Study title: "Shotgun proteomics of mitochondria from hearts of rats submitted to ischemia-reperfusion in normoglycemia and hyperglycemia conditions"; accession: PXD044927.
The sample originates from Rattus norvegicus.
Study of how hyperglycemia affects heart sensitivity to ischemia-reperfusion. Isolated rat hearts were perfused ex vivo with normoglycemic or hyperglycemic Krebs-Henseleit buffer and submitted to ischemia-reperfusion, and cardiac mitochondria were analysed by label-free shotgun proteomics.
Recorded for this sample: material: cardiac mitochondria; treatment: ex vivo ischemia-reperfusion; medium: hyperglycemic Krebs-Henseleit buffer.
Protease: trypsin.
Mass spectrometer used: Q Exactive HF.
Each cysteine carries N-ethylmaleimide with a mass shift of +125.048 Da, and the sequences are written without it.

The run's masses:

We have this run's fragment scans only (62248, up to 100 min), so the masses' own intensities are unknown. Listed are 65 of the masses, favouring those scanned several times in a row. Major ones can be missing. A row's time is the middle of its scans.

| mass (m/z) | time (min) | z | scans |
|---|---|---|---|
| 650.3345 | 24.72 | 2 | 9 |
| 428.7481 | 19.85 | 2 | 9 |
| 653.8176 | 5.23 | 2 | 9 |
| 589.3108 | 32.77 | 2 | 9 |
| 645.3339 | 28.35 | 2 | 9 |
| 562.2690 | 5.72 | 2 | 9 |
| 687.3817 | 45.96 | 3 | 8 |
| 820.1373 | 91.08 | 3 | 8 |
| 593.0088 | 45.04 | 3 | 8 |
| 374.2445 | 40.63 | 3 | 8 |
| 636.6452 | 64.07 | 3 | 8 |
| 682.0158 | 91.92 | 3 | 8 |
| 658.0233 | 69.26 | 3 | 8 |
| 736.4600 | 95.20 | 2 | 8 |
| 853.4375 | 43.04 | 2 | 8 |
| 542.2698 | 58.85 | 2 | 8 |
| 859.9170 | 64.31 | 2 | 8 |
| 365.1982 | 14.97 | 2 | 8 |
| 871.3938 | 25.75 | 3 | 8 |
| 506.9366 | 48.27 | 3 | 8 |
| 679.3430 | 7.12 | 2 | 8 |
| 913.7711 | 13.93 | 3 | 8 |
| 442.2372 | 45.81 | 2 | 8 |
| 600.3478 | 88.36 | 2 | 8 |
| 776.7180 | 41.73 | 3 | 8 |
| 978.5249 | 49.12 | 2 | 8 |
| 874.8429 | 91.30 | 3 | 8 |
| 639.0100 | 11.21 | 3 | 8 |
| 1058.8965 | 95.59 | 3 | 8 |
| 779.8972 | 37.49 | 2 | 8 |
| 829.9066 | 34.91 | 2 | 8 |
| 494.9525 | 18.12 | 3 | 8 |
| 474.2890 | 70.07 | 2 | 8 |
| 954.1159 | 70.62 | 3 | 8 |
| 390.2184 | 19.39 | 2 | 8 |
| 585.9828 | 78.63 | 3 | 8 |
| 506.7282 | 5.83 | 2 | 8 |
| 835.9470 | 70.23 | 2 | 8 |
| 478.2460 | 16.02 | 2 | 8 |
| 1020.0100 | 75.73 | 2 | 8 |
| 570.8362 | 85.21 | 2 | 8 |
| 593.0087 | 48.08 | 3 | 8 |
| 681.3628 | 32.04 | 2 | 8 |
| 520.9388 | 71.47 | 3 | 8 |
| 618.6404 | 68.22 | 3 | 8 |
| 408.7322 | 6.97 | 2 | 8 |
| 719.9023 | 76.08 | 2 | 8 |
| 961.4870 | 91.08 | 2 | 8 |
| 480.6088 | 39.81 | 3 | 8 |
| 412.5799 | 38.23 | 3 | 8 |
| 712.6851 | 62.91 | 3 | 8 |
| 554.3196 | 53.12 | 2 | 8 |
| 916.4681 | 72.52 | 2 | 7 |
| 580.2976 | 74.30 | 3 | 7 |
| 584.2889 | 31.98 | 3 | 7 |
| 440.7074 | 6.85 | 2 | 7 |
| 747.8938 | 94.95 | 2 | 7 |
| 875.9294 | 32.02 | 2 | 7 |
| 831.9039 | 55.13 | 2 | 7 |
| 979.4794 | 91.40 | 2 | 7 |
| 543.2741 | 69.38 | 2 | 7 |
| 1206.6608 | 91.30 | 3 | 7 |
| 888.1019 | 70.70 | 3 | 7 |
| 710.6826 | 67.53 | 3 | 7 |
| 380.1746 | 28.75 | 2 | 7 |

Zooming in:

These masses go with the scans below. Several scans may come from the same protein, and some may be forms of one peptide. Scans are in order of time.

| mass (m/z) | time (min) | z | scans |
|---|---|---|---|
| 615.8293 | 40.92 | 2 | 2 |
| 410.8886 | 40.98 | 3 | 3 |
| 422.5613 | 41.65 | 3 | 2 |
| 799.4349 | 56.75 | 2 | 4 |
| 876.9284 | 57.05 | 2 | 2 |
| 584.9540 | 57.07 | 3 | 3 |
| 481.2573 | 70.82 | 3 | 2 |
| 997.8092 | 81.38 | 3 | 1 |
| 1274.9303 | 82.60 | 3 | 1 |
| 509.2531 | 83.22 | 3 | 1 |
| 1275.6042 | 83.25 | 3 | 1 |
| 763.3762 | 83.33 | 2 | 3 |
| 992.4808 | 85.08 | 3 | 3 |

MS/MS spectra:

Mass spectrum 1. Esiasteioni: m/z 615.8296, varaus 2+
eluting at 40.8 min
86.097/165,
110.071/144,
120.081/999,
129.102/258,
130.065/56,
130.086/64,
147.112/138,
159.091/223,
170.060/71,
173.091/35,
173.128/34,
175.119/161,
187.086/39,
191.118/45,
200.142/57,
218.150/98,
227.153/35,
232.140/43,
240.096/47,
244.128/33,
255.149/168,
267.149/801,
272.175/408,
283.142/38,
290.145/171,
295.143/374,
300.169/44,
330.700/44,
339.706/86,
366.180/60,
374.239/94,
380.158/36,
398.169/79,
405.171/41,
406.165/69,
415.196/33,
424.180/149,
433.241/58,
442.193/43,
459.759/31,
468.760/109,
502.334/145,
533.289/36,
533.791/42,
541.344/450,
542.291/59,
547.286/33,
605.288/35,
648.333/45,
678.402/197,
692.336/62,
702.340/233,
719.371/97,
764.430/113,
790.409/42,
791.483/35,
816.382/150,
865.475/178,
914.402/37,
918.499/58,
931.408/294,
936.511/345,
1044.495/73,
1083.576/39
Fragment matches: 147.112 [y1] | 218.150 [y2] | 374.239 [y4] | 502.334 [y5] | 764.430 [y7] | 865.475 [y8] | 433.241 [y8^2+] | 936.511 [y9] | 468.760 [y9^2+] | 1083.576 [y10] | 542.291 [y10^2+] | 295.143 [b2] | 366.180 [b3] | 129.102 [y1-H2O] | 130.086 [y1-NH3] | 918.499 [y9-H2O] | 459.759 [y9-H2O^2+] | 533.289 [y10-H2O^2+] | 267.149 [a2] | 173.091 [internal AT] | 244.128 [internal DK] | 120.081 [F immonium] | 533.791 [y10-H2O^2+ iso1]
Putative IDs:
1) FFATFDKGVAK (99%)
Further peaks fit a co-eluting peptide: WIDNPTVDDR [z=2] - 175.119 [y1] | 290.145 [y2] | 300.169 [b2] | 405.171 [y3] | 415.196 [b3] | 605.288 [y5] | 702.340 [y6] | 816.382 [y7] | 931.408 [y8] | 1044.495 [y9]

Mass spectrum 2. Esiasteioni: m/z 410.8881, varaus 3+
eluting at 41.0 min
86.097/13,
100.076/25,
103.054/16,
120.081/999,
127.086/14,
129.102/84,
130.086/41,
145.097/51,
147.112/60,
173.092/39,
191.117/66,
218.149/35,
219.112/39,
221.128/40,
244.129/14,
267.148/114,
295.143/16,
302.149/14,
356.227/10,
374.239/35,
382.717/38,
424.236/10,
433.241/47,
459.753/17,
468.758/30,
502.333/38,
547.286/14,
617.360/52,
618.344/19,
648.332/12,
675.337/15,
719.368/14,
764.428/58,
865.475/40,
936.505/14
Same neutral mass as scan 1, at another charge and at about the same time. The peaks in common include scan 1's y2, y4, y5, y7, y8, y8^2+, y9 and y9^2+.
Fragment matches: 147.112 [y1] | 218.149 [y2] | 374.239 [y4] | 502.333 [y5] | 617.360 [y6] | 764.428 [y7] | 382.717 [y7^2+] | 865.475 [y8] | 433.241 [y8^2+] | 936.505 [y9] | 468.758 [y9^2+] | 295.143 [b2] | 129.102 [y1-H2O] | 130.086 [y1-NH3] | 356.227 [y4-H2O] | 424.236 [y8-H2O^2+] | 459.753 [y9-H2O^2+] | 267.148 [a2] | 145.097 [internal AT-CO] | 173.092 [internal AT] | 191.117 [internal FA-CO] | 219.112 [internal FA] | 244.129 [internal DK] | 120.081 [F immonium]
Putative IDs:
1) FFATFDKGVAK (99%)

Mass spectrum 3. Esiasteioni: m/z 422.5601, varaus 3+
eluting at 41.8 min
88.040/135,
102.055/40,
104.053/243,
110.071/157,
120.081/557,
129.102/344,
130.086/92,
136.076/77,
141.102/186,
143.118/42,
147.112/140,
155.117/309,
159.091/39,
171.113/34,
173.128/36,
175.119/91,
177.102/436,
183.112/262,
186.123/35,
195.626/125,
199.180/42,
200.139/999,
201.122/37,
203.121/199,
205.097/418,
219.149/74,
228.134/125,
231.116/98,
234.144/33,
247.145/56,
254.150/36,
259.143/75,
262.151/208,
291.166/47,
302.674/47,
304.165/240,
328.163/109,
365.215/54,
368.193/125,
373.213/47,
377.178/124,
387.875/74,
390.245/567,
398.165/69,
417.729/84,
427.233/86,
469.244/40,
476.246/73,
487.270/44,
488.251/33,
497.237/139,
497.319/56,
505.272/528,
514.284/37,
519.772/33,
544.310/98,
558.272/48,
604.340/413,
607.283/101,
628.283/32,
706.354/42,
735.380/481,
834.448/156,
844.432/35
Fragment matches: 147.112 [y1] | 390.245 [y3] | 195.626 [y3^2+] | 505.272 [y4] | 604.340 [y5] | 302.674 [y5^2+] | 735.380 [y6] | 368.193 [y6^2+] | 834.448 [y7] | 417.729 [y7^2+] | 519.772 [y9^2+] | 228.134 [b2] | 129.102 [y1-H2O] | 130.086 [y1-NH3] | 488.251 [y4-NH3] | 200.139 [a2] | 143.118 [internal IG-CO] | 171.113 [internal IG] | 177.102 [internal GF-CO] | 203.121 [internal VM-CO] | 205.097 [internal GF] | 219.149 [internal FV-CO] | 231.116 [internal VM] | 247.145 [internal FV] | 304.165 [internal GFV] | 88.040 [D immonium] | 104.053 [M immonium] | 120.081 [F immonium]
Putative IDs:
1) NIGFVMVDSRK (99%)

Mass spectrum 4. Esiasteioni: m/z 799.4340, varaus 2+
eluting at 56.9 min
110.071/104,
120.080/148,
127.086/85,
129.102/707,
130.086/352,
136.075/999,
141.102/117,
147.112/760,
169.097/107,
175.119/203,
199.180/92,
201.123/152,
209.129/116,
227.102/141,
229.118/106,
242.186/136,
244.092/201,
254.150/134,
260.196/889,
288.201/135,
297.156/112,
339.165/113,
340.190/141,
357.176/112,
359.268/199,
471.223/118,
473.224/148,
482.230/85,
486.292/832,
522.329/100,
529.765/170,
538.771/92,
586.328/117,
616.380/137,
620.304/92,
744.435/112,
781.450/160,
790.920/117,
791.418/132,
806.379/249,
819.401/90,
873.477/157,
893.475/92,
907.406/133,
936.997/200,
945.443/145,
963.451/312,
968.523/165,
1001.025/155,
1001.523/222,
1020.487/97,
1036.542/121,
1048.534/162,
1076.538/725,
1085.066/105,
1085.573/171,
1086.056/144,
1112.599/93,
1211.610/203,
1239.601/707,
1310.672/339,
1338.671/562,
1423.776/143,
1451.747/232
Fragment matches: 147.112 [y1] | 260.196 [y2] | 359.268 [y3] | 522.329 [y4] | 819.401 [b7] | 963.451 [b9] | 482.230 [b9^2+] | 1076.538 [b10] | 538.771 [b10^2+] | 1239.601 [b11] | 620.304 [b11^2+] | 1338.671 [b12] | 1451.747 [b13] | 129.102 [y1-H2O] | 130.086 [y1-NH3] | 242.186 [y2-H2O] | 1310.672 [y12-H2O] | 945.443 [b9-H2O] | 473.224 [b9-H2O^2+] | 529.765 [b10-H2O^2+] | 1211.610 [a11] | 790.920 [precursor-NH3^2+] | 201.123 [internal SL] | 120.080 [F immonium] | 136.075 [Y immonium] | 791.418 [precursor-NH3^2+ iso1]
Putative IDs:
1) RLGFSEEGSLYVLK (90%)

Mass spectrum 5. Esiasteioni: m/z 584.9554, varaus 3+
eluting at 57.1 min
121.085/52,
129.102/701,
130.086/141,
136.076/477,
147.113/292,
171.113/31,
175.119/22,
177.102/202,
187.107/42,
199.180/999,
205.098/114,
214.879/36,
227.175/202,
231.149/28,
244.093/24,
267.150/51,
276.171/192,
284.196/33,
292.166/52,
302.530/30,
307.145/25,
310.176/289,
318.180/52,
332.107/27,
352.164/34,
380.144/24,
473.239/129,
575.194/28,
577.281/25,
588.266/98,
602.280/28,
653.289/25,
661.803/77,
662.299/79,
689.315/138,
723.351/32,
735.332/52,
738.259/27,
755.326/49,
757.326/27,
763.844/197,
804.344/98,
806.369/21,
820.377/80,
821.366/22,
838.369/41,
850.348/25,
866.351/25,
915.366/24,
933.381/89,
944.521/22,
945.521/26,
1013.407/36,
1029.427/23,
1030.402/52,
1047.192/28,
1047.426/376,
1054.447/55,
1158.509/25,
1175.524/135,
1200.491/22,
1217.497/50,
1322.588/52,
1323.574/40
Fragment matches: 147.113 [y1] | 310.176 [y2] | 473.239 [y3] | 602.280 [y4] | 689.315 [y5] | 804.344 [y6] | 933.381 [y7] | 1047.426 [y8] | 1175.524 [y9] | 588.266 [y9^2+] | 1322.588 [y10] | 661.803 [y10^2+] | 735.332 [y11^2+] | 763.844 [y12^2+] | 820.377 [y13^2+] | 227.175 [b2] | 284.196 [b3] | 129.102 [y1-H2O] | 130.086 [y1-NH3] | 292.166 [y2-H2O] | 915.366 [y7-H2O] | 1030.402 [y8-NH3] | 653.289 [y10-NH3^2+] | 755.326 [y12-NH3^2+] | 199.180 [a2] | 171.113 [internal LG] | 177.102 [internal GF-CO] | 205.098 [internal GF] | 244.093 [internal NE] | 276.171 [internal FK] | 318.180 [internal LGF] | 332.107 [internal EDS] | 352.164 [internal GFF] | 380.144 [internal SEY] | 136.076 [Y immonium] | 662.299 [y10^2+ iso1]
Putative IDs:
1) LLGFFKNEDSEYYK (99%)

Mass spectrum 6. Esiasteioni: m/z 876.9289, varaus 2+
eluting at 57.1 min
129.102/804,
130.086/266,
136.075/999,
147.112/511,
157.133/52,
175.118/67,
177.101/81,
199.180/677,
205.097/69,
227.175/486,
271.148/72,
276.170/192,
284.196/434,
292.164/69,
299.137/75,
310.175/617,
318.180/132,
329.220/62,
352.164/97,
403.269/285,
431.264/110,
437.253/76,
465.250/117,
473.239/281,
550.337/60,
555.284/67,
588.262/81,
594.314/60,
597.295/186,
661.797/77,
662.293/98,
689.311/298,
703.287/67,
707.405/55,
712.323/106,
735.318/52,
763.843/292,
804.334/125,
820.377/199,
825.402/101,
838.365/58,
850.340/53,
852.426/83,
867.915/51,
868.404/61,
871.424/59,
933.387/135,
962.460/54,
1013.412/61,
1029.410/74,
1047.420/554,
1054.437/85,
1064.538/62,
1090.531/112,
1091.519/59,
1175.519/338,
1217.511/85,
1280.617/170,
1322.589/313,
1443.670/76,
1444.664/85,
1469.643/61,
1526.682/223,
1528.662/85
The same neutral mass as scan 5, in a different charge state and at about the same time. Shared peaks include scan 5's y7, y8, y9, y9^2+, y10, y10^2+, y12^2+ and y13^2+.
Fragment matches: 147.112 [y1] | 310.175 [y2] | 473.239 [y3] | 689.311 [y5] | 804.334 [y6] | 933.387 [y7] | 1047.420 [y8] | 1175.519 [y9] | 588.262 [y9^2+] | 1322.589 [y10] | 661.797 [y10^2+] | 1469.643 [y11] | 1526.682 [y12] | 763.843 [y12^2+] | 820.377 [y13^2+] | 227.175 [b2] | 284.196 [b3] | 431.264 [b4] | 1064.538 [b9] | 1280.617 [b11] | 1443.670 [b12] | 129.102 [y1-H2O] | 130.086 [y1-NH3] | 292.164 [y2-H2O] | 1029.410 [y8-H2O] | 199.180 [a2] | 403.269 [a4] | 867.915 [precursor-H2O^2+] | 868.404 [precursor-NH3^2+] | 177.101 [internal GF-CO] | 205.097 [internal GF] | 276.170 [internal FK] | 318.180 [internal LGF] | 352.164 [internal GFF] | 465.250 [internal LGFF] | 136.075 [Y immonium] | 662.293 [y10^2+ iso1] | 1444.664 [b12 iso1]
Putative IDs:
1) LLGFFKNEDSEYYK (99%)

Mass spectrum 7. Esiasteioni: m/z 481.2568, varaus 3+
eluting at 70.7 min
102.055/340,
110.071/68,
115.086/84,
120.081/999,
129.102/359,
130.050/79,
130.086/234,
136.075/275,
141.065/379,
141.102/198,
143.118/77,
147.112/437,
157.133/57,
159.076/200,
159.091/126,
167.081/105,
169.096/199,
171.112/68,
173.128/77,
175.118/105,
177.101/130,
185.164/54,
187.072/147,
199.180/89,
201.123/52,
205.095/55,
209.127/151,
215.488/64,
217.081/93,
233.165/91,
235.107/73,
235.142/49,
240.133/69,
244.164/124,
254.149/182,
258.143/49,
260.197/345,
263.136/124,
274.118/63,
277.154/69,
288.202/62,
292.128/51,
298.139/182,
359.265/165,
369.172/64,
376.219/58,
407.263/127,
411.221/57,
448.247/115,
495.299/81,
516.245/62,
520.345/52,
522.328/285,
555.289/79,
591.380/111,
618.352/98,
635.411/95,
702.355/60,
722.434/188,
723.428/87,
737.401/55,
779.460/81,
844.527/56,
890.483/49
Compared with scan 4, this peptide measures about 156.10 Da lighter. Shared peaks include scan 4's y1, y2, y3 and y4.
Fragment matches: 147.112 [y1] | 260.197 [y2] | 359.265 [y3] | 522.328 [y4] | 635.411 [y5] | 722.434 [y6] | 779.460 [y7] | 171.112 [b2] | 129.102 [y1-H2O] | 130.086 [y1-NH3] | 890.483 [y8-H2O] | 516.245 [b5-H2O] | 143.118 [a2] | 240.133 [internal GSL-H2O] | 258.143 [internal GSL] | 274.118 [internal GFS-H2O] | 292.128 [internal GFS] | 376.219 [internal LYV] | 102.055 [E immonium] | 120.081 [F immonium] | 136.075 [Y immonium]
Putative IDs:
1) LGFSEEGSLYVLK (99%)

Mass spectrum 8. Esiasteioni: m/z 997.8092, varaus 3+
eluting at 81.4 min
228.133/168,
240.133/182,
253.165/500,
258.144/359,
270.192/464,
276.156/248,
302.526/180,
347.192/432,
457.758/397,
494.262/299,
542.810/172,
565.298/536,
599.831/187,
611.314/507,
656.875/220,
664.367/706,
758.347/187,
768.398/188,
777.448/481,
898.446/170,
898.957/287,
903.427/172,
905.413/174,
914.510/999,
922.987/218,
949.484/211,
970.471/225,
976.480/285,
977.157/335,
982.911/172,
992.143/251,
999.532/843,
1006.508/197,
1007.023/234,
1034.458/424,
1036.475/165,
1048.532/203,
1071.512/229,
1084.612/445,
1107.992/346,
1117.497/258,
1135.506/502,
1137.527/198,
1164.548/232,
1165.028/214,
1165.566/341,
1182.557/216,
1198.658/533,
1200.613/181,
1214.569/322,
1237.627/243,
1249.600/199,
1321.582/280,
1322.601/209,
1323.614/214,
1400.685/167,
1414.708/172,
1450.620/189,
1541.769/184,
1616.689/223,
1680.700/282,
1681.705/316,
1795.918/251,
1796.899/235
Fragment matches: 276.156 [y2] | 347.192 [y3] | 494.262 [y4] | 565.298 [y5] | 664.367 [y6] | 777.448 [y7] | 914.510 [y8] | 457.758 [y8^2+] | 1084.612 [y10] | 542.810 [y10^2+] | 1198.658 [y11] | 599.831 [y11^2+] | 270.192 [b2] | 611.314 [b5] | 758.347 [b6] | 905.413 [b7] | 1034.458 [b8] | 1135.506 [b9] | 1321.582 [b10] | 1450.620 [b11] | 1680.700 [b13] | 982.911 [b16^2+] | 1107.992 [b18^2+] | 1249.600 [b21^2+] | 258.144 [y2-H2O] | 970.471 [y17-H2O^2+] | 1182.557 [y20-NH3^2+] | 253.165 [b2-NH3] | 240.133 [b4-NH3^2+] | 1071.512 [b9-CH4SO] | 1117.497 [b9-H2O] | 1616.689 [b13-CH4SO] | 976.480 [precursor-CH4SO^3+] | 992.143 [precursor-NH3^3+] | 228.133 [internal LN] | 1681.705 [b13 iso1]
Putative IDs:
1) LRPEDM[+15.9949]FETWEDDLNGIHIVAFAEK (99%)

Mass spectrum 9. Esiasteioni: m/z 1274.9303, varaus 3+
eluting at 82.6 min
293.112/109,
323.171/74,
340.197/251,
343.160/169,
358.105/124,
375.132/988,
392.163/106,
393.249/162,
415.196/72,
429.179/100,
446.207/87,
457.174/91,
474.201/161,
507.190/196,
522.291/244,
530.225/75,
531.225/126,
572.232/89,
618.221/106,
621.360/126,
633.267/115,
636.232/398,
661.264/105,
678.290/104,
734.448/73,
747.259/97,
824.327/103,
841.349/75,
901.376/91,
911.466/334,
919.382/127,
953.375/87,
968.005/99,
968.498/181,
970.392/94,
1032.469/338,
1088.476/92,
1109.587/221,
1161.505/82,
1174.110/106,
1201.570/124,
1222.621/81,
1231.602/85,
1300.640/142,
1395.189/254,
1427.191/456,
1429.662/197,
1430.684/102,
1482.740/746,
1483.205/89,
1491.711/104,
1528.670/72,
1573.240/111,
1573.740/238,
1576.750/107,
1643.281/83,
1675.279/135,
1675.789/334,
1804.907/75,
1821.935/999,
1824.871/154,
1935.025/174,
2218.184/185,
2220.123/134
Fragment matches: 393.249 [y3] | 522.291 [y4] | 621.360 [y5] | 734.448 [y6] | 1222.621 [y10] | 1482.740 [y12] | 1821.935 [y15] | 911.466 [y15^2+] | 1935.025 [y16] | 968.005 [y16^2+] | 2218.184 [y19] | 1109.587 [y19^2+] | 1174.110 [y20^2+] | 1231.602 [y21^2+] | 1427.191 [y24^2+] | 1491.711 [y25^2+] | 1573.240 [y26^2+] | 1675.279 [y28^2+] | 375.132 [b3] | 474.201 [b4] | 531.225 [b5] | 678.290 [b6] | 841.349 [b7] | 970.392 [b8] | 1804.907 [y15-NH3] | 1395.189 [y24-CH4SO^2+] | 1483.205 [y25-NH3^2+] | 358.105 [b3-NH3] | 457.174 [b4-NH3] | 661.264 [b6-NH3] | 824.327 [b7-NH3] | 953.375 [b8-NH3] | 446.207 [a4] | 293.112 [internal YE] | 340.197 [internal PNK] | 343.160 [internal NEV] | 392.163 [internal PFM[+15.9949]] | 507.190 [internal PFM[+15.9949]D] | 636.232 [internal PFM[+15.9949]DE] | 1573.740 [y26^2+ iso1] | 1675.789 [y28^2+ iso1]
Putative IDs:
1) MNEVGFYEPFM[+15.9949]DEPSVIPNKPYTEEELVEFVK (99%)

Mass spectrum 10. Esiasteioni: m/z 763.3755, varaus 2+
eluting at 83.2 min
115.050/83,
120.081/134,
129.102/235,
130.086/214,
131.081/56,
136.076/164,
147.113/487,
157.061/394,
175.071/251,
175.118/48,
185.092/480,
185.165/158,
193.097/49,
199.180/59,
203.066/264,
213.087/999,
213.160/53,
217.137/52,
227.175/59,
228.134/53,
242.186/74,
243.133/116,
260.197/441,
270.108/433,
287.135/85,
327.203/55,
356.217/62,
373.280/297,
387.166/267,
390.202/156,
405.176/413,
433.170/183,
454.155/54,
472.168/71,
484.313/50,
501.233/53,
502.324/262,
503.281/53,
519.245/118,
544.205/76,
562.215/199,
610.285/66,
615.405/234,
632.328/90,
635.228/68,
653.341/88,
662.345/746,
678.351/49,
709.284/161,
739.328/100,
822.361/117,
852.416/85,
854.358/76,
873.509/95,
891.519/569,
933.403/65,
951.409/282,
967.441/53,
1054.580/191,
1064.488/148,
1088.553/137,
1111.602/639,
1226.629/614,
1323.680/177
Fragment matches: 147.113 [y1] | 260.197 [y2] | 373.280 [y3] | 502.324 [y4] | 615.405 [y5] | 891.519 [y7] | 1054.580 [y8] | 1111.602 [y9] | 1226.629 [y10] | 1323.680 [y11] | 662.345 [y11^2+] | 203.066 [b2] | 472.168 [b5] | 635.228 [b6] | 129.102 [y1-H2O] | 130.086 [y1-NH3] | 242.186 [y2-H2O] | 484.313 [y4-H2O] | 873.509 [y7-H2O] | 653.341 [y11-H2O^2+] | 454.155 [b5-H2O] | 175.071 [a2] | 185.092 [internal DP-CO] | 199.180 [internal IL-CO] | 213.087 [internal DP] | 227.175 [internal IL] | 243.133 [internal LE] | 270.108 [internal PDG] | 356.217 [internal LEI] | 390.202 [internal EFL] | 433.170 [internal PDGY] | 519.245 [internal EFLE] | 562.215 [internal PDGYE] | 709.284 [internal PDGYEF] | 120.081 [F immonium] | 136.076 [Y immonium]
Putative IDs:
1) SDPDGYEFLEILK (99%)

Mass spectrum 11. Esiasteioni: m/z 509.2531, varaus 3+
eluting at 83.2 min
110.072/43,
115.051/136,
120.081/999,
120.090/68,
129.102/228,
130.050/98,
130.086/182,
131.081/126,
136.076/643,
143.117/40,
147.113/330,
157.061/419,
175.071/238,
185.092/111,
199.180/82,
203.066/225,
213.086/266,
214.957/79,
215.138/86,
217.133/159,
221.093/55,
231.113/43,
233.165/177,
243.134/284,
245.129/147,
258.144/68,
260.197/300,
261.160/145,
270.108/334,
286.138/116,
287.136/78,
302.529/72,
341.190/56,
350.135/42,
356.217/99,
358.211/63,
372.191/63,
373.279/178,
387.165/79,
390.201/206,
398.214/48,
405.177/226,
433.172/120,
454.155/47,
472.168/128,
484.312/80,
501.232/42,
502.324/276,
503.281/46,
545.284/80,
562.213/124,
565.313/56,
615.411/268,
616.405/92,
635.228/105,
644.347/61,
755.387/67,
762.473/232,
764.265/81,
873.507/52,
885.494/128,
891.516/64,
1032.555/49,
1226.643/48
The same neutral mass as scan 10, in a different charge state and at about the same time. Recurring here: that scan's b6, y1, y2, y3, y4, y5, y7 and y10.
Fragment matches: 147.113 [y1] | 260.197 [y2] | 373.279 [y3] | 502.324 [y4] | 615.411 [y5] | 762.473 [y6] | 891.516 [y7] | 1226.643 [y10] | 203.066 [b2] | 472.168 [b5] | 635.228 [b6] | 764.265 [b7] | 129.102 [y1-H2O] | 130.086 [y1-NH3] | 484.312 [y4-H2O] | 873.507 [y7-H2O] | 454.155 [b5-H2O] | 175.071 [a2] | 185.092 [internal DP-CO] | 213.086 [internal DP] | 215.138 [internal LE-CO] | 221.093 [internal GY] | 233.165 [internal FL-CO] | 243.134 [internal LE] | 261.160 [internal FL] | 270.108 [internal PDG] | 350.135 [internal GYE] | 356.217 [internal LEI] | 372.191 [internal EFL-H2O] | 390.201 [internal EFL] | 433.172 [internal PDGY] | 562.213 [internal PDGYE] | 120.081 [F immonium] | 136.076 [Y immonium]
Putative IDs:
1) SDPDGYEFLEILK (99%)

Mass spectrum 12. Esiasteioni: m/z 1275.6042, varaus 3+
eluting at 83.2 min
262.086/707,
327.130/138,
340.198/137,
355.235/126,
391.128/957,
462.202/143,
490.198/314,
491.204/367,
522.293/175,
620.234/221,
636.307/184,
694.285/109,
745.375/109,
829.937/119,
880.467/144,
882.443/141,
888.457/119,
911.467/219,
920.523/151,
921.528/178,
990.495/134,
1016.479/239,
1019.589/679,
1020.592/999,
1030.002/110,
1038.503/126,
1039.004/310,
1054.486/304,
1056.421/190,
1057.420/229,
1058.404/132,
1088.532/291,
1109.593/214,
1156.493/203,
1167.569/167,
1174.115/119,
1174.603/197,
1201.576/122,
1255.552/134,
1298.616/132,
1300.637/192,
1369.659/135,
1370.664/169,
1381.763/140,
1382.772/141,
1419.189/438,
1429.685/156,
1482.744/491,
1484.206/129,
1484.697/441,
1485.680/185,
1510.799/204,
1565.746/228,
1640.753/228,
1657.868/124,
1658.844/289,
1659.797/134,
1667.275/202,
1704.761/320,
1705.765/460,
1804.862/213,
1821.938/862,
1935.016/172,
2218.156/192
Fragment matches: 522.293 [y4] | 1482.744 [y12] | 1821.938 [y15] | 911.467 [y15^2+] | 1935.016 [y16] | 2218.156 [y19] | 1109.593 [y19^2+] | 1174.115 [y20^2+] | 1370.664 [y23^2+] | 1419.189 [y24^2+] | 1667.275 [y28^2+] | 262.086 [b2] | 391.128 [b3] | 490.198 [b4] | 694.285 [b6] | 327.130 [b3-CH4SO] | 462.202 [a4] | 340.198 [internal PNK] | 620.234 [internal PFMDE]
Putative IDs:
1) M[+15.9949]NEVGFYEPFMDEPSVIPNKPYTEEELVEFVK selected as M+2 (90%)

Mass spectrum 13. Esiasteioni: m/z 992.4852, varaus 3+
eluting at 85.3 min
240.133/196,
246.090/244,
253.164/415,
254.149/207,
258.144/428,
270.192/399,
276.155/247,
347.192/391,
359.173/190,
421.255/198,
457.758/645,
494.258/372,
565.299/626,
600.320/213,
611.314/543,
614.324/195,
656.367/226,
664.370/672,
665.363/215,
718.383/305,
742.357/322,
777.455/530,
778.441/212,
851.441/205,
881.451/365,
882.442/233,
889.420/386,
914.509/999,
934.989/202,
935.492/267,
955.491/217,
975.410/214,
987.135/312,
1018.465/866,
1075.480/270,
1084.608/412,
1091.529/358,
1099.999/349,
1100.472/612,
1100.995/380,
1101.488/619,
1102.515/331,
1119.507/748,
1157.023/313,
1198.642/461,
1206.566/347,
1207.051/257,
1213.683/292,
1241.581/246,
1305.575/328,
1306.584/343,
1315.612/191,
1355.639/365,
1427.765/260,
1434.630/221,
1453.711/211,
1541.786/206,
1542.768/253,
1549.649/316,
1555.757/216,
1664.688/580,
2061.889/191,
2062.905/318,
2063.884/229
Relative to scan 8, this peptide measures about 15.97 Da lighter. Recurring here: scan 8's y4, y5, y6, y7, y8, y8^2+, y10 and y11. Moved by the same mass, divided by the ion's charge: that scan's b7 to 889.420, b8 to 1018.465, b11 to 1434.630, b18^2+ to 1099.999.
Fragment matches: 276.155 [y2] | 347.192 [y3] | 494.258 [y4] | 565.299 [y5] | 664.370 [y6] | 777.455 [y7] | 914.509 [y8] | 457.758 [y8^2+] | 1084.608 [y10] | 1198.642 [y11] | 656.367 [y12^2+] | 1541.786 [y14] | 270.192 [b2] | 611.314 [b5] | 742.357 [b6] | 889.420 [b7] | 1018.465 [b8] | 1119.507 [b9] | 1305.575 [b10] | 1434.630 [b11] | 1549.649 [b12] | 1664.688 [b13] | 2061.889 [b17] | 1099.999 [b18^2+] | 1241.581 [b21^2+] | 258.144 [y2-H2O] | 253.164 [b2-NH3] | 240.133 [b4-NH3^2+] | 1101.488 [b9-H2O] | 1306.584 [b22-NH3^2+] | 421.255 [internal GIHI] | 2062.905 [b17 iso1]
Putative IDs:
1) LRPEDMFETWEDDLNGIHIVAFAEK (90%)

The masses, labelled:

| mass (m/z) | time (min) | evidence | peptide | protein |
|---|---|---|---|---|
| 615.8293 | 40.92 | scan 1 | FFATFDKGVAK | Casq2 |
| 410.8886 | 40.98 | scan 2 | FFATFDKGVAK | Casq2 |
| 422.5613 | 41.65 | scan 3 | NIGFVMVDSRK | Casq2 |
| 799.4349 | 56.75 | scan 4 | RLGFSEEGSLYVLK | Casq2 |
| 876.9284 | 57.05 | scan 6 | LLGFFKNEDSEYYK | Casq2 |
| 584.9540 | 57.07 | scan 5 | LLGFFKNEDSEYYK | Casq2 |
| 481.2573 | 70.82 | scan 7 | LGFSEEGSLYVLK | Casq2 |
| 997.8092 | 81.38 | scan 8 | LRPEDM[+15.9949]FETWEDDLNGIHIVAFAEK | Casq2 |
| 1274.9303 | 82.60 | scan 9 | MNEVGFYEPFM[+15.9949]DEPSVIPNKPYTEEELVEFVK | Casq2 |
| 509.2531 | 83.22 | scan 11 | SDPDGYEFLEILK | Casq2 |
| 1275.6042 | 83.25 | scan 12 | M[+15.9949]NEVGFYEPFMDEPSVIPNKPYTEEELVEFVK selected as M+2 | Casq2 |
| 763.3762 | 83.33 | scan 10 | SDPDGYEFLEILK | Casq2 |
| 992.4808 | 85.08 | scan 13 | LRPEDMFETWEDDLNGIHIVAFAEK | Casq2 |

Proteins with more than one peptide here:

- Scans 1, 2, 3, 4, 5, 6, 7, 8, 9, 10, 11, 12 and 13: 8 peptides of Calsequestrin-2 (Casq2, P51868). These scans cover residues 88-98, 105-118, 167-180, 195-205, 211-242 and 252-289 of its 413 residues.